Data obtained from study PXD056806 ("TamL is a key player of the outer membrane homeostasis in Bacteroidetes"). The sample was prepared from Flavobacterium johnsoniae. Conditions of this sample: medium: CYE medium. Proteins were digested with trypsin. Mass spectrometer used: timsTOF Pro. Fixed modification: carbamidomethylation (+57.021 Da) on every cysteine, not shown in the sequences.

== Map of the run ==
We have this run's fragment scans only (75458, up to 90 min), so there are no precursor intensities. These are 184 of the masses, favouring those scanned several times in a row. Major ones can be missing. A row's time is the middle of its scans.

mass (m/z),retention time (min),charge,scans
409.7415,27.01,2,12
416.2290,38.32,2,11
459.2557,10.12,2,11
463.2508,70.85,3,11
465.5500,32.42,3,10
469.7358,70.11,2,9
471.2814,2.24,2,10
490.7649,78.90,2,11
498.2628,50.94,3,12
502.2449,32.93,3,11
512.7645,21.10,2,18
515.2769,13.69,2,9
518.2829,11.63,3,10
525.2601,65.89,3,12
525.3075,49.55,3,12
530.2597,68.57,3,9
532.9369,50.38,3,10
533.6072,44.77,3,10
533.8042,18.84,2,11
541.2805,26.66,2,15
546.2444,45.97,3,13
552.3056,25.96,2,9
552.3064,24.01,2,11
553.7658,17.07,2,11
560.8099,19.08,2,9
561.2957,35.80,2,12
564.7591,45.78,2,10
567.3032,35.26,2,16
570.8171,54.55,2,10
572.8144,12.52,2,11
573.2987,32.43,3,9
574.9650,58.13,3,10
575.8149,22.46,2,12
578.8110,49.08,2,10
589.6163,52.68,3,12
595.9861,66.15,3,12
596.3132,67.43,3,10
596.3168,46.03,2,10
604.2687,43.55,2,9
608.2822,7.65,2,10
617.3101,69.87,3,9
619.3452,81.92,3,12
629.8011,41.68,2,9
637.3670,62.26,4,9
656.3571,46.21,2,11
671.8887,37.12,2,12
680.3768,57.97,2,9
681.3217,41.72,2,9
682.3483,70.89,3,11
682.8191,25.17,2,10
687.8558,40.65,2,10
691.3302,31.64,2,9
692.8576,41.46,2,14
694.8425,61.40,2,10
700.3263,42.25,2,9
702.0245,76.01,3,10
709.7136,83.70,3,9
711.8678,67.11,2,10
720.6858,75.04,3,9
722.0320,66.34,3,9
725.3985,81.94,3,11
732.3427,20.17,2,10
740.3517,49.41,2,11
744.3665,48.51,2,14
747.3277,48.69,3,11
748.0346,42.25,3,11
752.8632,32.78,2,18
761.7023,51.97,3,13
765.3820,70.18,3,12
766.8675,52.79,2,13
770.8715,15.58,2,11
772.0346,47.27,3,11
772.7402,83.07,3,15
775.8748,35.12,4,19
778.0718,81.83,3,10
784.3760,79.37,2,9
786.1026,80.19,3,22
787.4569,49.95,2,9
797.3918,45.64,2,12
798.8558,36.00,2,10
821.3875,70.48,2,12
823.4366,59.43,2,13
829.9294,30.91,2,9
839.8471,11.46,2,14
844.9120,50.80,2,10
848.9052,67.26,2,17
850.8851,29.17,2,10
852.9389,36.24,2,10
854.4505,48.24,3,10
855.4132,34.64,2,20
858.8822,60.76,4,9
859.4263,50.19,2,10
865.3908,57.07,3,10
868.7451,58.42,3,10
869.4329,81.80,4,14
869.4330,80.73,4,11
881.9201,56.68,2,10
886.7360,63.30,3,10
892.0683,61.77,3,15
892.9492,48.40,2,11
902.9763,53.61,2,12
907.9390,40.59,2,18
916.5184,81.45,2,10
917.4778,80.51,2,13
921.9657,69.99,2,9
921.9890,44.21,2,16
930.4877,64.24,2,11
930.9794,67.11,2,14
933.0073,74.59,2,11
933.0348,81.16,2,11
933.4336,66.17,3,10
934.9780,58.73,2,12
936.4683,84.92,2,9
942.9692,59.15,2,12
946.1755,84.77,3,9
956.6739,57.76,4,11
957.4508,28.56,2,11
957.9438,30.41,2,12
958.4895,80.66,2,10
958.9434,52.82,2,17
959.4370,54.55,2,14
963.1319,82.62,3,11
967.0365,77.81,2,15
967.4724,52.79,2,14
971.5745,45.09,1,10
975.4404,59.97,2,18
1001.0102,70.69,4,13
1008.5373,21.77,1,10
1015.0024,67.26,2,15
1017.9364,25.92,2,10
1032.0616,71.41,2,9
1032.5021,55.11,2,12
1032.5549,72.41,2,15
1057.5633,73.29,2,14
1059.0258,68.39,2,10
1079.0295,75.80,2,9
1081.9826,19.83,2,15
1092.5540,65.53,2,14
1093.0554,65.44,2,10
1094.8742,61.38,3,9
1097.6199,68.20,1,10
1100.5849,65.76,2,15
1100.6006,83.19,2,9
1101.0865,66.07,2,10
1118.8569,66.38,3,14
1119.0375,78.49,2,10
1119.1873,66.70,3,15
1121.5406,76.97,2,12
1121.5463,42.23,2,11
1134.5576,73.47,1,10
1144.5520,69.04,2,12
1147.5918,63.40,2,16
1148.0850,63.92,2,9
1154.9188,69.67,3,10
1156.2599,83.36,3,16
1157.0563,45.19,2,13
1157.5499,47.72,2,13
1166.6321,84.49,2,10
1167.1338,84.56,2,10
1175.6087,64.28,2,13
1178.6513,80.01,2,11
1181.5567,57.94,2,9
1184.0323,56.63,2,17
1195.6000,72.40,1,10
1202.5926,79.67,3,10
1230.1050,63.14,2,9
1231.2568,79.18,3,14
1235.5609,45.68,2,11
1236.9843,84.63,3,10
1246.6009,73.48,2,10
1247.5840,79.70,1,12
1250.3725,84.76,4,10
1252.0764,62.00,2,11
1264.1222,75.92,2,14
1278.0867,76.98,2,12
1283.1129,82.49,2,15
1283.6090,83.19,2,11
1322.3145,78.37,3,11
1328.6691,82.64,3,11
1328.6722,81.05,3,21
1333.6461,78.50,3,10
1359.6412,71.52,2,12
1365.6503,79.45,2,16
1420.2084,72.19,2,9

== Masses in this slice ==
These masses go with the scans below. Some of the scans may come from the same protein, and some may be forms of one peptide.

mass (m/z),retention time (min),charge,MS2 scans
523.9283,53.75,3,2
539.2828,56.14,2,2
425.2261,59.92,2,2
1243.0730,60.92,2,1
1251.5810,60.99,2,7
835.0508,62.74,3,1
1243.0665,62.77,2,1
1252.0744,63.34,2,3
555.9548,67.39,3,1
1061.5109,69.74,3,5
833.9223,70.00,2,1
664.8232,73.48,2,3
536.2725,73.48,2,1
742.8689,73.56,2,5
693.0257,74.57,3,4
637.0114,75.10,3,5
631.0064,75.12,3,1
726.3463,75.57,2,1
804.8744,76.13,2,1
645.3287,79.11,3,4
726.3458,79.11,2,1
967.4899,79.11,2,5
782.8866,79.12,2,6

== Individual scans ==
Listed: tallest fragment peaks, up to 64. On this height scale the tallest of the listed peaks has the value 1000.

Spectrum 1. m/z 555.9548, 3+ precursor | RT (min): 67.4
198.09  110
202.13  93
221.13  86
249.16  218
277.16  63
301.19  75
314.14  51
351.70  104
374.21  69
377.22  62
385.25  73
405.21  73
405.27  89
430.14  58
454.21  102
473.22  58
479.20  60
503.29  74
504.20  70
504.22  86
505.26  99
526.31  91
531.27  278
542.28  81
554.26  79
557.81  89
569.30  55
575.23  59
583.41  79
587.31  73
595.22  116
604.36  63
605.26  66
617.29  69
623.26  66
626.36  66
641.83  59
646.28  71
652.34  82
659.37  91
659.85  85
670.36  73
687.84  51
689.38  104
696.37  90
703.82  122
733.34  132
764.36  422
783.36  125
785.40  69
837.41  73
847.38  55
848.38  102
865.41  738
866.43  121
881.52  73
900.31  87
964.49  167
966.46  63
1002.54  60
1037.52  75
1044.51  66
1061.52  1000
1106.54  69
ID: LYAGLSPVTFT(-h2o)SADNK (very low, 20%); or LYAGLSPVTFTS(-h2o)ADNK (very low, 10%); or LYAGLSPVTFTSAD(-h2o)NK (very low, 10%)
The peaks do not settle the modification site.
Source protein: SusC-like TonB-dependent receptor (Fjoh_0736, A5FLZ8), if the peptide is right
Ions assigned under the best match:
617.29	y6+
764.36	y7+
865.41	y8+
1061.52	y10+
531.27	y10++
659.85	y13++
277.16	b2+
405.21	b4+
847.38	y8-H2O+
848.38	y8-NH3+
1044.51	y10-NH3+
587.31	b6-H2O+
249.16	a2+
377.22	a4+

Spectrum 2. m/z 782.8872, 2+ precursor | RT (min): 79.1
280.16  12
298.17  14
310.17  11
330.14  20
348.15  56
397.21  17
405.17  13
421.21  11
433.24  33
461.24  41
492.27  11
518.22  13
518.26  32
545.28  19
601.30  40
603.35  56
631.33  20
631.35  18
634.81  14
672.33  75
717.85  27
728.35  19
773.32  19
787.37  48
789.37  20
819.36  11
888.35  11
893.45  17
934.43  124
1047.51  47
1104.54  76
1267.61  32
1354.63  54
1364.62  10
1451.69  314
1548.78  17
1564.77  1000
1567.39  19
ID: LPSYGLFDAGFSYK (very high, 99%)
Source protein: SusC-like TonB-dependent receptor (Fjoh_0736, A5FLZ8)
Ions assigned:
310.17	y2+
397.21	y3+
601.30	y5+
672.33	y6+
787.37	y7+
934.43	y8+
1047.51	y9+
1104.54	y10+
1267.61	y11+
1354.63	y12+
1451.69	y13+
298.17	b3+
461.24	b4+
518.26	b5+
631.35	b6+
893.45	b8+
280.16	b3-H2O+
433.24	a4+
603.35	a6+
1564.77	prec+
348.15	internal PSY
421.21	internal SYGL

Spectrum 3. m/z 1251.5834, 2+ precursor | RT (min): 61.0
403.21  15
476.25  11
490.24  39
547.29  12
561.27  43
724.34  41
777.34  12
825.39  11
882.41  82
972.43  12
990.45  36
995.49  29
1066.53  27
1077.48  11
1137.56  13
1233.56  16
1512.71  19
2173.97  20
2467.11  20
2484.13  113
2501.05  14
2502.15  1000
ID: TNIFADDNVSSSNAALGTYASNNR (very high, 99%)
Source protein: SusC-like TonB-dependent receptor (Fjoh_0736, A5FLZ8)
Ions assigned:
403.21	y3+
490.24	y4+
561.27	y5+
724.34	y6+
825.39	y7+
882.41	y8+
995.49	y9+
1066.53	y10+
1137.56	y11+
1512.71	y15+
2173.97	y21+
476.25	b4+
547.29	b5+
777.34	b7+
990.45	b9+
1077.48	b10+
972.43	b9-H2O+
2502.15	prec+

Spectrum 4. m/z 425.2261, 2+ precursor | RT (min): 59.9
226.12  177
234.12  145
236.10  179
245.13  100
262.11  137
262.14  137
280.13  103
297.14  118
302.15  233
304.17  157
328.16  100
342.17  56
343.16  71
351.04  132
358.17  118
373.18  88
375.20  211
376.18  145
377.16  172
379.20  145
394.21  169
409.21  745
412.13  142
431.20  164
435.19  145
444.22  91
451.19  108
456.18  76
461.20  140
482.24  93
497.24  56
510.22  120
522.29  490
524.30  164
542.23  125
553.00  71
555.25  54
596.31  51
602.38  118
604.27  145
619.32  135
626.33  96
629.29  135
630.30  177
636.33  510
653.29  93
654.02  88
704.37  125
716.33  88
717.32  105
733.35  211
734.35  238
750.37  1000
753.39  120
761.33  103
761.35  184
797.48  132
ID: VNNLFDK (very high, 98%)
Source protein: SusC-like TonB-dependent receptor (Fjoh_0736, A5FLZ8)
Ions assigned:
262.14	y2+
409.21	y3+
522.29	y4+
636.33	y5+
750.37	y6+
328.16	b3+
619.32	y5-NH3+
733.35	y6-NH3+
376.18	internal LFD

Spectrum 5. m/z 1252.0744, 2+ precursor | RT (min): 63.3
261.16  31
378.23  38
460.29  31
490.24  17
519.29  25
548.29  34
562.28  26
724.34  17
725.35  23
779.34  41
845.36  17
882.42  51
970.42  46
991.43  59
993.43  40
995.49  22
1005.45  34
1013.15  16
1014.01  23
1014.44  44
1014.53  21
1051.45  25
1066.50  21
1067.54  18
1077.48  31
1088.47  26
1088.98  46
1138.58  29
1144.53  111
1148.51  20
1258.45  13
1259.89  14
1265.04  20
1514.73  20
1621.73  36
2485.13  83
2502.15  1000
ID: TNIFADDN(deam)VSSSNAALGTYASNNR (low, 40%); or TNIFADDNVSSSN(deam)AALGTYASNNR (very low, 25%); or TN(deam)IFADDNVSSSNAALGTYASNNR (very low, 10%)
The peaks do not settle the modification site.
Source protein: SusC-like TonB-dependent receptor (Fjoh_0736, A5FLZ8), if the peptide is right
Ions assigned under the best match:
490.24	y4+
724.34	y6+
882.42	y8+
995.49	y9+
1014.44	y20++
1144.53	y22++
991.43	b9+
1621.73	b16+
970.42	y19-NH3++
1005.45	y20-H2O++

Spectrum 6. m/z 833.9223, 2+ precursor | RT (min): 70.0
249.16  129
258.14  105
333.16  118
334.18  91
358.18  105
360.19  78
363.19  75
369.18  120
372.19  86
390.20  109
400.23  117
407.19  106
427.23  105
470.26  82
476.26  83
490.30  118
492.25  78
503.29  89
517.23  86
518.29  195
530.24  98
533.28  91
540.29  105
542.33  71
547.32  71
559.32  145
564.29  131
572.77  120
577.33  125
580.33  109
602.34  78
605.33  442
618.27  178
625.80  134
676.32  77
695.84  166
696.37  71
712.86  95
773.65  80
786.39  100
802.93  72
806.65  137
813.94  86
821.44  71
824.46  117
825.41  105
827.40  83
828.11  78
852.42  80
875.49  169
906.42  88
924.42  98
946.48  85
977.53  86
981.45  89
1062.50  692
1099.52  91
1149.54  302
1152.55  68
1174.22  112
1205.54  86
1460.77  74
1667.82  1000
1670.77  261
ID: LYAGLSPVTFTSADN(-nh3)K (very low, 30%)
Source protein: SusC-like TonB-dependent receptor (Fjoh_0736, A5FLZ8), if the peptide is right
Ions assigned:
517.23	y5+
618.27	y6+
1062.50	y10+
1149.54	y11+
695.84	y14++
518.29	b5+
605.33	b6+
249.16	a2+
490.30	a5+
577.33	a6+
825.41	prec-NH3++

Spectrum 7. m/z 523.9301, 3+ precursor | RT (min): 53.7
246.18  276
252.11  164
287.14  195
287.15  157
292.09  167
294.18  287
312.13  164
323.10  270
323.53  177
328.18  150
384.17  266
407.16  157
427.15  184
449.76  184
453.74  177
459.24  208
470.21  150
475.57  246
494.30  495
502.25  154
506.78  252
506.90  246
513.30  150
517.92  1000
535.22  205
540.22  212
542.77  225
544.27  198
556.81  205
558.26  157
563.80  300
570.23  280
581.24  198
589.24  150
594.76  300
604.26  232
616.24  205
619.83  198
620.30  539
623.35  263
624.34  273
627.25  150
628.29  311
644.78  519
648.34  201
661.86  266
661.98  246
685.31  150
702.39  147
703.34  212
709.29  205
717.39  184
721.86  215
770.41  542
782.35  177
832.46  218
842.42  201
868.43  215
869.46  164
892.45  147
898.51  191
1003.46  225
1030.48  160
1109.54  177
ID: QWENNKFEFTVK (very high, 99%)
Source protein: Hypothetical lipoprotein (Fjoh_4891, A5FA84)
Ions assigned:
246.18	y2+
494.30	y4+
623.35	y5+
770.41	y6+
898.51	y7+
449.76	y7++
506.78	y8++
563.80	y9++
1109.54	y9-NH3+
427.15	b3-NH3+
540.22	b4-H2O+
782.35	b6-H2O+
703.34	b11-H2O++
287.15	a2+
517.92	prec-H2O+++

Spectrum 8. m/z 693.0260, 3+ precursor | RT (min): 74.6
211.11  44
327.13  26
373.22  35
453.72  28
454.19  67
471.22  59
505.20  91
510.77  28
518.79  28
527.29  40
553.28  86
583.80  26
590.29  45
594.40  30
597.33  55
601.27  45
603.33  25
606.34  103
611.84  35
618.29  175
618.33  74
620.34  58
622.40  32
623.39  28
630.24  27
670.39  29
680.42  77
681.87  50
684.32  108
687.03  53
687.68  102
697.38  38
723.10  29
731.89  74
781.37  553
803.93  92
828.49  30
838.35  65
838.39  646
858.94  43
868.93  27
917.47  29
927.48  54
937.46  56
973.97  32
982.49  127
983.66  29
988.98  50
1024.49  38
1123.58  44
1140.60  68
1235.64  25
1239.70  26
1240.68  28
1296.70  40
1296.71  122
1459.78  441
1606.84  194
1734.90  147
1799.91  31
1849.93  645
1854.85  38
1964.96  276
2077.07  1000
ID: no reliable match

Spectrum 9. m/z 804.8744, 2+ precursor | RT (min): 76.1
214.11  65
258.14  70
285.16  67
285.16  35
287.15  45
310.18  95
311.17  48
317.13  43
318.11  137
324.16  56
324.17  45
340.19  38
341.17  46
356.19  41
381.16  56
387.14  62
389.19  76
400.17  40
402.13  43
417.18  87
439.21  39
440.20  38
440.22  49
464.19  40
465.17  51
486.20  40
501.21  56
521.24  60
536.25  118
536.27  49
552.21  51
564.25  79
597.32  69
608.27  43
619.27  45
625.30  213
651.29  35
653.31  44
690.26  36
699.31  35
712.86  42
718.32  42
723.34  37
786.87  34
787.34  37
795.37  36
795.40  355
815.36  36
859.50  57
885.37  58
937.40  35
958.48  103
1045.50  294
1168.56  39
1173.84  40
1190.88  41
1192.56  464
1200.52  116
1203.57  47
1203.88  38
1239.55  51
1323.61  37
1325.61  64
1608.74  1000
ID: VN(deam)AMFSYGIWEYK (moderate, 75%)
Source protein: SusC-like TonB-dependent receptor (Fjoh_0736, A5FLZ8), if the peptide is right
Ions assigned:
310.18	y2+
439.21	y3+
625.30	y4+
795.40	y6+
958.48	y7+
1045.50	y8+
1192.56	y9+
1323.61	y10+
417.18	b4+
564.25	b5+
651.29	b6+
608.27	y4-NH3+
653.31	y10-H2O++
258.14	a3+
389.19	a4+
1608.74	prec+

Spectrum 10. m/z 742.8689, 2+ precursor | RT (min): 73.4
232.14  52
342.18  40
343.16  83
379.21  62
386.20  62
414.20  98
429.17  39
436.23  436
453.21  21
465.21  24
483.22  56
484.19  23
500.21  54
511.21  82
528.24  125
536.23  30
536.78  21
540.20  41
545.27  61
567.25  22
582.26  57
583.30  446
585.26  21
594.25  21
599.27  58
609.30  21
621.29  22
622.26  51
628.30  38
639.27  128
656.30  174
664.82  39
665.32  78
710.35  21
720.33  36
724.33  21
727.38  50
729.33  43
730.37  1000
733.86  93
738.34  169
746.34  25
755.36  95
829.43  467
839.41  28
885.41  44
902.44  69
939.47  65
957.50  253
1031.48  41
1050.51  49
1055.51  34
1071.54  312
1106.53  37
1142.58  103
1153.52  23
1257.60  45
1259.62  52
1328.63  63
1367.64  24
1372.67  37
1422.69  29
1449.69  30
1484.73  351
ID: GVADANQVFFGFGR (very high, 99%)
Source protein: SusC-like TonB-dependent receptor (Fjoh_0736, A5FLZ8)
Ions assigned:
232.14	y2+
379.21	y3+
436.23	y4+
583.30	y5+
730.37	y6+
829.43	y7+
957.50	y8+
1071.54	y9+
1142.58	y10+
1257.60	y11+
1328.63	y12+
664.82	y12++
343.16	b4+
414.20	b5+
528.24	b6+
656.30	b7+
755.36	b8+
902.44	b9+
1106.53	b11+
511.21	b6-NH3+
639.27	b7-NH3+
738.34	b8-NH3+
885.41	b9-NH3+
1031.48	b10-H2O+
386.20	a5+
727.38	a8+
733.86	prec-H2O++
1484.73	prec+
342.18	internal NQV
429.17	internal DANQ

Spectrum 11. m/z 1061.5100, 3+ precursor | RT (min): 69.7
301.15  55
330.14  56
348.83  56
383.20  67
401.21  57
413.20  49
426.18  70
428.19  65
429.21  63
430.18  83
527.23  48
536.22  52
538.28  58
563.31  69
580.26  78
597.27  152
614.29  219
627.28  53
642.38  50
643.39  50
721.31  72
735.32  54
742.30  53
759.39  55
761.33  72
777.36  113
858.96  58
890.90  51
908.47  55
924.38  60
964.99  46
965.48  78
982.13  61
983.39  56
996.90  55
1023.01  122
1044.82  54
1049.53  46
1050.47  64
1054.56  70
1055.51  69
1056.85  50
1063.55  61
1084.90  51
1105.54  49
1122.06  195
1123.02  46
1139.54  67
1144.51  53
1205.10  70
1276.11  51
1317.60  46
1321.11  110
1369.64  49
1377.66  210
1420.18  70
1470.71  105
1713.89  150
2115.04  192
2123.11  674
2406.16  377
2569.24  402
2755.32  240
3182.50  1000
ID: GNASVNAYYQADNTPVAGYTAATVYMDKVK (high, 90%)
Source protein: SusC-like TonB-dependent receptor (Fjoh_0736, A5FLZ8)
Ions assigned:
1054.56	y9+
563.31	y10++
759.39	y14++
1713.89	y16+
964.99	y18++
2115.04	y20+
1122.06	y21++
2406.16	y22+
2569.24	y23+
1377.66	y25++
1470.71	y27++
330.14	b4+
429.21	b5+
614.29	b7+
777.36	b8+
383.20	y6-H2O++
1049.53	y20-NH3++
1276.11	y23-H2O++
597.27	b7-NH3+
1050.47	b10-H2O+
1055.51	prec-H2O+++
3182.50	prec+
301.15	internal SVN

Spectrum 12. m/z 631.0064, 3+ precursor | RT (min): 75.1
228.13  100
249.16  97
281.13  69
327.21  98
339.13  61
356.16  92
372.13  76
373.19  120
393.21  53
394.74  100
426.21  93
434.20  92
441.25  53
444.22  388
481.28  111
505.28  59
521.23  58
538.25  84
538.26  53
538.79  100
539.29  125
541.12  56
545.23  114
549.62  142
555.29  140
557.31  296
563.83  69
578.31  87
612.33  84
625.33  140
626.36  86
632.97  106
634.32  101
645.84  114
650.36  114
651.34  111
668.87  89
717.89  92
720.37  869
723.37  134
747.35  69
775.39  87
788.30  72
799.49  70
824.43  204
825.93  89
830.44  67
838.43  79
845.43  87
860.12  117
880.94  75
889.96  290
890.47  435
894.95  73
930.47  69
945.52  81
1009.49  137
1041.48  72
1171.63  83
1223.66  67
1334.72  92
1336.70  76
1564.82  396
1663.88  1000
ID: LNVNNLFDKIYIAES(-h2o)R (low, 60%); or LNVNNLFDKIYIAE(-h2o)SR (very low, 25%)
The peaks do not settle the modification site.
Source protein: SusC-like TonB-dependent receptor (Fjoh_0736, A5FLZ8)
Ions assigned under the best match:
373.19	y3+
444.22	y4+
557.31	y5+
720.37	y6+
481.28	y8++
538.79	y9++
1223.66	y10+
612.33	y10++
1336.70	y11+
668.87	y11++
1564.82	y13+
1663.88	y14+
228.13	b2+
327.21	b3+
441.25	b4+
555.29	b5+
930.47	b8+
1171.63	b10+
1334.72	b11+
824.43	b14++
356.16	y3-NH3+
426.21	y4-H2O+
539.29	y5-H2O+
880.94	y15-NH3++
538.26	b5-NH3+
650.36	b6-H2O+
651.34	b6-NH3+
625.33	prec-NH3+++

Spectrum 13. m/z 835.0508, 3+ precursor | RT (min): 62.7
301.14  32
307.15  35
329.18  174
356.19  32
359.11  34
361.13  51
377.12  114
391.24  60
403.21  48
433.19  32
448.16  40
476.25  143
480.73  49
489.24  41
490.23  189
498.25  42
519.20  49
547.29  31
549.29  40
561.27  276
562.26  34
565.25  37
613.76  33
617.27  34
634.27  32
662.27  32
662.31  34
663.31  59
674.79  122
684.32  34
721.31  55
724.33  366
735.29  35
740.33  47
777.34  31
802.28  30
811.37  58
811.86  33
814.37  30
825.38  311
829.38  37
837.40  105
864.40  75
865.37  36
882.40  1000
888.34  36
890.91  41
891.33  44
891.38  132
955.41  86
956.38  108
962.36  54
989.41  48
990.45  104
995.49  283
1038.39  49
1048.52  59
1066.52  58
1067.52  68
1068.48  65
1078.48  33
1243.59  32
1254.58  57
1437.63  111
Relative to scan 3, this peptide measures about 0.98 Da heavier. Shared peaks include that scan's y3+, y4+, y5+, y6+, y7+, y8+, y9+ and y10+.
ID: TNIFADDNVSSSN(deam)AALGTYASNNR (high, 85%)
Source protein: SusC-like TonB-dependent receptor (Fjoh_0736, A5FLZ8)
Ions assigned:
403.21	y3+
490.23	y4+
561.27	y5+
724.33	y6+
825.38	y7+
882.40	y8+
995.49	y9+
498.25	y9++
1066.52	y10+
329.18	b3+
476.25	b4+
547.29	b5+
662.31	b6+
777.34	b7+
891.38	b8+
990.45	b9+
1437.63	b14+
864.40	y8-H2O+
865.37	y8-NH3+
433.19	y8-NH3++
489.24	y9-H2O++
1048.52	y10-H2O+
829.38	prec-NH3+++
361.13	internal SSN(deam)A
1067.52	y10+ 13C

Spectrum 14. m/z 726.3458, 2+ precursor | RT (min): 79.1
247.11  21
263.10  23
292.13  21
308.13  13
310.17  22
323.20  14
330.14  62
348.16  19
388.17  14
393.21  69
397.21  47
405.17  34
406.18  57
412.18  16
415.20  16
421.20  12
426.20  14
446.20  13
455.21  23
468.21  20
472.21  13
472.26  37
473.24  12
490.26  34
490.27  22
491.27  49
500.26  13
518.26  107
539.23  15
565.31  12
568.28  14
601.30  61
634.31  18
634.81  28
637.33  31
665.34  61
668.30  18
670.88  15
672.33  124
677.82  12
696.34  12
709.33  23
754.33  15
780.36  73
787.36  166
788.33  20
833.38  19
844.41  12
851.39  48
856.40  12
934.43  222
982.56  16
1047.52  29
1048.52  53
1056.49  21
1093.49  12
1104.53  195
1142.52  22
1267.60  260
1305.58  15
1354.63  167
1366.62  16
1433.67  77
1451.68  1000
Against scan 2, the neutral mass is about 113.08 Da lighter. Recurring here: that scan's y5+, y6+, y7+, y8+, y9+, y10+, y11+ and y12+. Shifted by that mass: scan 2's b4+ to 348.16 (b3+ here), b5+ to 405.17 (b4+ here), b6+ to 518.26 (b5+ here), b8+ to 780.36 (b7+ here).
ID: PSYGLFDAGFSYK (very high, 99%)
Source protein: SusC-like TonB-dependent receptor (Fjoh_0736, A5FLZ8)
Ions assigned:
310.17	y2+
397.21	y3+
601.30	y5+
672.33	y6+
787.36	y7+
934.43	y8+
1047.52	y9+
1104.53	y10+
1267.60	y11+
634.31	y11++
1354.63	y12+
677.82	y12++
348.16	b3+
405.17	b4+
518.26	b5+
665.34	b6+
780.36	b7+
851.39	b8+
1142.52	b11+
1305.58	b12+
330.14	b3-H2O+
833.38	b8-H2O+
490.26	a5+
637.33	a6+
1451.68	prec+
263.10	internal FD
308.13	internal SYG
634.81	y11++ 13C

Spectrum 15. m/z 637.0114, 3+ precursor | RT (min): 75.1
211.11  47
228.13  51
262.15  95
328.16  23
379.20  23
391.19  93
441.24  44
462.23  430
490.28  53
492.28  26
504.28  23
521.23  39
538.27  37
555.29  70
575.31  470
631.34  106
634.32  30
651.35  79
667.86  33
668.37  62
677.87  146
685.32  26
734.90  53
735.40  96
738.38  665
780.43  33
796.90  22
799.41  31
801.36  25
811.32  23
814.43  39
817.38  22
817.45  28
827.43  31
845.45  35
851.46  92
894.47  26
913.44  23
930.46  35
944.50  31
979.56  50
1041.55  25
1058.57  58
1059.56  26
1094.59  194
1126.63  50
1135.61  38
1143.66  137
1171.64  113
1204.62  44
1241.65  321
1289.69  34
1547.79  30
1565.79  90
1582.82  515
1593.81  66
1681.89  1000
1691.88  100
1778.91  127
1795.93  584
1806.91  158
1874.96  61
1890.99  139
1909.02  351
ID: LNVNNLFDKIYIAESR (very high, 99%)
Source protein: SusC-like TonB-dependent receptor (Fjoh_0736, A5FLZ8)
Ions assigned:
262.15	y2+
391.19	y3+
462.23	y4+
575.31	y5+
738.38	y6+
851.46	y7+
979.56	y8+
490.28	y8++
1094.59	y9+
1241.65	y10+
677.87	y11++
734.90	y12++
1582.82	y13+
1681.89	y14+
1795.93	y15+
228.13	b2+
441.24	b4+
555.29	b5+
668.37	b6+
930.46	b8+
1058.57	b9+
1171.64	b10+
667.86	b11++
1565.79	y13-NH3+
1778.91	y15-NH3+
211.11	b2-NH3+
538.27	b5-NH3+
651.35	b6-NH3+
913.44	b8-NH3+
1143.66	a10+
631.34	prec-NH3+++
1909.02	prec+
504.28	internal LFDK

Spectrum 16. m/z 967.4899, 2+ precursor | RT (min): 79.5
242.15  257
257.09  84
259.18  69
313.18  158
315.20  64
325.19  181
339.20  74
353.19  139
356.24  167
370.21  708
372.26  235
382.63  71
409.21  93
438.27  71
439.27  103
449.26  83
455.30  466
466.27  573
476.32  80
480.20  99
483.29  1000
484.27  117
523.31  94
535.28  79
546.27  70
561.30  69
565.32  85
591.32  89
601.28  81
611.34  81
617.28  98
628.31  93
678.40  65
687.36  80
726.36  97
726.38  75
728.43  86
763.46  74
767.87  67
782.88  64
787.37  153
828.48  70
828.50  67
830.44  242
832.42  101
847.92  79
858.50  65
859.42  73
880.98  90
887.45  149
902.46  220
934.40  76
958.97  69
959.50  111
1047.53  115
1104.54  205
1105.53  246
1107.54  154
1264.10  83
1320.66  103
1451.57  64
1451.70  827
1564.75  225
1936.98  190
Relative to scan 2, this peptide measures about 369.21 Da heavier. The peaks in common include scan 2's y7+, y9+, y10+ and y13+. Moved by the same mass: that scan's b4+ to 830.44 (b8+ here), b5+ to 887.45 (b9+ here).
ID: GALQLPSYGLFDAGFSYK (high, 90%)
Source protein: SusC-like TonB-dependent receptor (Fjoh_0736, A5FLZ8)
Ions assigned:
787.37	y7+
1047.53	y9+
1104.54	y10+
1451.70	y13+
726.36	y13++
1564.75	y14+
782.88	y14++
242.15	b3+
370.21	b4+
483.29	b5+
830.44	b8+
887.45	b9+
353.19	b4-NH3+
466.27	b5-NH3+
455.30	a5+
958.97	prec-NH3++
339.20	internal QLP

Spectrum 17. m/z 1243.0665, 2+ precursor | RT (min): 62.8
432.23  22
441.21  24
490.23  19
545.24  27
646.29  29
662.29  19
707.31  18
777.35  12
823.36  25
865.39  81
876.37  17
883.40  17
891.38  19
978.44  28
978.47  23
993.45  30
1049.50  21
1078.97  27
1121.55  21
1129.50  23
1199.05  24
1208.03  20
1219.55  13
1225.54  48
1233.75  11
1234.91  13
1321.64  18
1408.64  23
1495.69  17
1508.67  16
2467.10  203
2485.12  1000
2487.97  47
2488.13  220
ID: TNIFADDNVSSSNAALGTYASN(-nh3)NR (very low, 15%); or TNIFADDNVSSSNAALGTYASNN(-nh3)R (very low, 15%)
The peaks do not settle the modification site.
Source protein: SusC-like TonB-dependent receptor (Fjoh_0736, A5FLZ8), if the peptide is right
Ions assigned under the best match:
707.31	y6+
865.39	y8+
978.47	y9+
1049.50	y10+
1408.64	y14+
1495.69	y15+
1078.97	y21++
777.35	b7+
891.38	b8+
2485.12	prec+

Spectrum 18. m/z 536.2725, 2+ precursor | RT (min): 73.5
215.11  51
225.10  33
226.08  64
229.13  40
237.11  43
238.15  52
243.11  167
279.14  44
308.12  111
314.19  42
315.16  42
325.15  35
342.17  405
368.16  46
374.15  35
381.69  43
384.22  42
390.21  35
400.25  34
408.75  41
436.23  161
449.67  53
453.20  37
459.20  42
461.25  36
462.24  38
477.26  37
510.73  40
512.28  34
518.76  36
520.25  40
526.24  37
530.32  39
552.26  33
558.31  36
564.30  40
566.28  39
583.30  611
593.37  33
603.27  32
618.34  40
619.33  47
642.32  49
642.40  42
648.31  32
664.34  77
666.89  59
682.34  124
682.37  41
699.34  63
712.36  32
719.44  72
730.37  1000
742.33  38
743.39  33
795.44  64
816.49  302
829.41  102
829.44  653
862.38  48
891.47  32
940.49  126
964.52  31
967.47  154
Against scan 10, the neutral mass is about 413.19 Da lighter. The peaks in common include that scan's y4+, y5+, y6+ and y7+. Shifted by that mass: scan 10's b7+ to 243.11 (b2+ here), b8+ to 342.17 (b3+ here).
ID: NQVFFGFGR (very high, 99%)
Source protein: SusC-like TonB-dependent receptor (Fjoh_0736, A5FLZ8)
Ions assigned:
436.23	y4+
583.30	y5+
730.37	y6+
829.44	y7+
243.11	b2+
342.17	b3+
566.28	y5-NH3+
225.10	b2-H2O+
226.08	b2-NH3+
325.15	b3-NH3+
215.11	a2+

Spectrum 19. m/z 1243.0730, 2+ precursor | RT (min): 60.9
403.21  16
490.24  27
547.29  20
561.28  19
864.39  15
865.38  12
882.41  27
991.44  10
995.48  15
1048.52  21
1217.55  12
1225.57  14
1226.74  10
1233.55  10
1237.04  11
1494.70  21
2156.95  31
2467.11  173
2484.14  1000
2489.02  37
ID: TNIFADDNVSSSN(-nh3)AALGTYASNNR (very low, 20%); or TNIFADDN(-nh3)VSSSNAALGTYASNNR (very low, 15%)
The peaks do not settle the modification site.
Source protein: SusC-like TonB-dependent receptor (Fjoh_0736, A5FLZ8), if the peptide is right
Ions assigned under the best match:
403.21	y3+
490.24	y4+
561.28	y5+
882.41	y8+
2156.95	y21+
547.29	b5+
864.39	y8-H2O+
865.38	y8-NH3+
1048.52	y10-H2O+
1217.55	y12-NH3+
1233.55	b12-H2O+

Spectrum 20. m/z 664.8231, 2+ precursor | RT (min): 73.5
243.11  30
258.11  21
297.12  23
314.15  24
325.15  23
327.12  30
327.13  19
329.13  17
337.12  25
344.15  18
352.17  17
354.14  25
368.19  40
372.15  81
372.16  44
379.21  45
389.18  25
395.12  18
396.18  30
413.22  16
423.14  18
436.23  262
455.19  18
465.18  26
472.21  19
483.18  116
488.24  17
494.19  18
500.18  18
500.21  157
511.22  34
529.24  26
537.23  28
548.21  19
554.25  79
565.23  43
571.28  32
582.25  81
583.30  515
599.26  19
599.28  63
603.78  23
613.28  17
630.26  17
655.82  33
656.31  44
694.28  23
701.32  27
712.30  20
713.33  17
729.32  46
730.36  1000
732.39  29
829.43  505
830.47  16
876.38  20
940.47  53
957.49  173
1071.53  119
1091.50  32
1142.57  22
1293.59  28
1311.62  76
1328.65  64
Compared with scan 10, the neutral mass is about 156.09 Da lighter. The peaks in common include that scan's y4+, y5+, y6+, y7+, y8+, y9+ and y10+. Moved by the same mass: scan 10's b5+ to 258.11 (b3+ here), b6+ to 372.15 (b4+ here), b7+ to 500.21 (b5+ here), b8+ to 599.28 (b6+ here).
ID: ADANQVFFGFGR (very high, 99%)
Source protein: SusC-like TonB-dependent receptor (Fjoh_0736, A5FLZ8)
Ions assigned:
436.23	y4+
583.30	y5+
730.36	y6+
829.43	y7+
957.49	y8+
1071.53	y9+
1142.57	y10+
258.11	b3+
372.15	b4+
500.21	b5+
599.28	b6+
940.47	y8-NH3+
354.14	b4-H2O+
483.18	b5-NH3+
582.25	b6-NH3+
729.32	b7-NH3+
876.38	b8-NH3+
344.15	a4+
472.21	a5+
571.28	a6+
655.82	prec-H2O++
656.31	prec-NH3++
413.22	internal ANQV

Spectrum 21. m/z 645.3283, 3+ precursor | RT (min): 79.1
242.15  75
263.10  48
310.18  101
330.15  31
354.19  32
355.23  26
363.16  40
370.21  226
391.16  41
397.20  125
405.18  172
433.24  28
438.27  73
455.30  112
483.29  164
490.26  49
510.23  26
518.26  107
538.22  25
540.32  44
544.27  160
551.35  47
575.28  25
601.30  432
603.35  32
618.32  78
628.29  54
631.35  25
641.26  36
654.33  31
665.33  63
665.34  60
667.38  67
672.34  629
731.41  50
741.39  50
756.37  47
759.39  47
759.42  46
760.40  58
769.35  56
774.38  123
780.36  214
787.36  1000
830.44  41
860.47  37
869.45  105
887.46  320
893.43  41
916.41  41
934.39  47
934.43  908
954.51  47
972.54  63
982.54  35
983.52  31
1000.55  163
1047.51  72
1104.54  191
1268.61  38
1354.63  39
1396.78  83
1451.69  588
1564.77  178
Same neutral mass as scan 16, at another charge and at about the same time. Recurring here: that scan's b5+, b8+, b9+, y7+, y9+, y10+, y13+ and y14+.
ID: GALQLPSYGLFDAGFSYK (very high, 99%)
Source protein: SusC-like TonB-dependent receptor (Fjoh_0736, A5FLZ8)
Ions assigned:
310.18	y2+
397.20	y3+
544.27	y4+
601.30	y5+
672.34	y6+
787.36	y7+
934.43	y8+
1047.51	y9+
1104.54	y10+
1354.63	y12+
1451.69	y13+
1564.77	y14+
242.15	b3+
370.21	b4+
483.29	b5+
667.38	b7+
830.44	b8+
887.46	b9+
1000.55	b10+
654.33	y6-H2O+
769.35	y7-H2O+
916.41	y8-H2O+
774.38	y14-NH3++
869.45	b9-H2O+
982.54	b10-H2O+
983.52	b10-NH3+
455.30	a5+
263.10	internal FD
363.16	internal AGFS
391.16	internal FDAG
405.18	internal PSYG
665.33	internal PSYGLF

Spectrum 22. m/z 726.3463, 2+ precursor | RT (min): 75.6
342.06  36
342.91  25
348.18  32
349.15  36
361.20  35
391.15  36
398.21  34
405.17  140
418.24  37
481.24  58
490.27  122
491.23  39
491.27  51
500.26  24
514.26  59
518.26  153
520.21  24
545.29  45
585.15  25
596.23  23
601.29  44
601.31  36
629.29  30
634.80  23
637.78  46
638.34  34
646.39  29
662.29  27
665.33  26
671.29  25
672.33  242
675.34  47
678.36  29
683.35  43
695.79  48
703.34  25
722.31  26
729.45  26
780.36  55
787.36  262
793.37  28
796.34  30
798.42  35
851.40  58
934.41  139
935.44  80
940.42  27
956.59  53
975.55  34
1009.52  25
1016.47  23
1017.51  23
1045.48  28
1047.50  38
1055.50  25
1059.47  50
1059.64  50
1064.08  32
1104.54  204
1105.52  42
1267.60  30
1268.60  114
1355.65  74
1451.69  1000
The same precursor as scan 14, but 4 min earlier. Shared peaks include that scan's b8+, y5+, y6+, y7+, y8+, y9+, y10+ and y11+.
ID: PSYGLFDAGFSYK (very high, 99%)
Source protein: SusC-like TonB-dependent receptor (Fjoh_0736, A5FLZ8)
Ions assigned:
601.29	y5+
672.33	y6+
787.36	y7+
934.41	y8+
1047.50	y9+
1104.54	y10+
1267.60	y11+
405.17	b4+
518.26	b5+
665.33	b6+
780.36	b7+
851.40	b8+
1055.50	b10+
500.26	b5-H2O+
1451.69	prec+
481.24	internal YGLF

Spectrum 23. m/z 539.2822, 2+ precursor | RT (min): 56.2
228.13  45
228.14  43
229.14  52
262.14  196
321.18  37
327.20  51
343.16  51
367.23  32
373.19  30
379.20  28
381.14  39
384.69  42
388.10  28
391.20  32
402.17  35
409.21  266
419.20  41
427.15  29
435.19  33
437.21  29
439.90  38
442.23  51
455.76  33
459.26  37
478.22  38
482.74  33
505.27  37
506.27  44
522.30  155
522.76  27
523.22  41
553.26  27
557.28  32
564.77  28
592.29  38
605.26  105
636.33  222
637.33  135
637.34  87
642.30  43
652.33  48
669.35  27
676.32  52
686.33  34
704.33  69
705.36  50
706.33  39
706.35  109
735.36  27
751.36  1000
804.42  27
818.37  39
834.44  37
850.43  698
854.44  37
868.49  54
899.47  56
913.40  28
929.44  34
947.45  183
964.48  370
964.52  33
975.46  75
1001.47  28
Against scan 4, this peptide measures about 228.11 Da heavier. The peaks in common include that scan's y2+, y3+, y4+ and y5+.
ID: LNVN(deam)NLFDK (very high, 98%)
Source protein: SusC-like TonB-dependent receptor (Fjoh_0736, A5FLZ8)
Ions assigned:
262.14	y2+
409.21	y3+
522.30	y4+
636.33	y5+
751.36	y6+
850.43	y7+
964.48	y8+
482.74	y8++
228.13	b2+
327.20	b3+
442.23	b4+
669.35	b6+
391.20	y3-H2O+
505.27	y4-NH3+
947.45	y8-NH3+
652.33	b6-NH3+
343.16	internal N(deam)NL

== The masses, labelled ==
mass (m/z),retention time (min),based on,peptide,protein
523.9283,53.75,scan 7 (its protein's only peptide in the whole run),QWENNKFEFTVK,Hypothetical lipoprotein (A5FA84) (rests on one peptide)
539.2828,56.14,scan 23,LNVN(deam)NLFDK,SusC-like TonB-dependent receptor (A5FLZ8)
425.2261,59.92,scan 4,VNNLFDK,SusC-like TonB-dependent receptor (A5FLZ8)
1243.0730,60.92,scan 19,TNIFADDNVSSSN(-nh3)AALGTYASNNR (only a guess),"SusC-like TonB-dependent receptor (A5FLZ8), if the peptide is right"
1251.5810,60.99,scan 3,TNIFADDNVSSSNAALGTYASNNR,SusC-like TonB-dependent receptor (A5FLZ8)
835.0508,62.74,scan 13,TNIFADDNVSSSN(deam)AALGTYASNNR,SusC-like TonB-dependent receptor (A5FLZ8)
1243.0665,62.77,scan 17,TNIFADDNVSSSNAALGTYASN(-nh3)NR (only a guess),"SusC-like TonB-dependent receptor (A5FLZ8), if the peptide is right"
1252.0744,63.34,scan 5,TNIFADDN(deam)VSSSNAALGTYASNNR (only a guess),"SusC-like TonB-dependent receptor (A5FLZ8), if the peptide is right"
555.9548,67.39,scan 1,LYAGLSPVTFT(-h2o)SADNK (only a guess),"SusC-like TonB-dependent receptor (A5FLZ8), if the peptide is right"
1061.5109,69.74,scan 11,GNASVNAYYQADNTPVAGYTAATVYMDKVK,SusC-like TonB-dependent receptor (A5FLZ8)
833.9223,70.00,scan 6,LYAGLSPVTFTSADN(-nh3)K (only a guess),"SusC-like TonB-dependent receptor (A5FLZ8), if the peptide is right"
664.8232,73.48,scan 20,ADANQVFFGFGR,SusC-like TonB-dependent receptor (A5FLZ8)
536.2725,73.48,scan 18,NQVFFGFGR,SusC-like TonB-dependent receptor (A5FLZ8)
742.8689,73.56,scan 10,GVADANQVFFGFGR,SusC-like TonB-dependent receptor (A5FLZ8)
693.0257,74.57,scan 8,unknown,-
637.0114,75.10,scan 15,LNVNNLFDKIYIAESR,SusC-like TonB-dependent receptor (A5FLZ8)
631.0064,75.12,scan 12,LNVNNLFDKIYIAES(-h2o)R (site uncertain),SusC-like TonB-dependent receptor (A5FLZ8)
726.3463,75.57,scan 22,PSYGLFDAGFSYK,SusC-like TonB-dependent receptor (A5FLZ8)
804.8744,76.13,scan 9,VN(deam)AMFSYGIWEYK (uncertain),"SusC-like TonB-dependent receptor (A5FLZ8), if the peptide is right"
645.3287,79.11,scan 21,GALQLPSYGLFDAGFSYK,SusC-like TonB-dependent receptor (A5FLZ8)
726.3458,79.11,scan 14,PSYGLFDAGFSYK,SusC-like TonB-dependent receptor (A5FLZ8)
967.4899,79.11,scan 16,GALQLPSYGLFDAGFSYK,SusC-like TonB-dependent receptor (A5FLZ8)
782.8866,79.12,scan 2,LPSYGLFDAGFSYK,SusC-like TonB-dependent receptor (A5FLZ8)

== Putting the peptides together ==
- Scans 2, 3, 4, 10, 11, 12, 13, 14, 15, 16, 18, 20, 21, 22 and 23: 11 peptides of SusC-like TonB-dependent receptor (Fjoh_0736, A5FLZ8). These scans cover residues 766-795, 844-861, 876-915 and 919-932 of its 942 residues. Scans 1, 5, 6, 9, 17 and 19 may belong here too.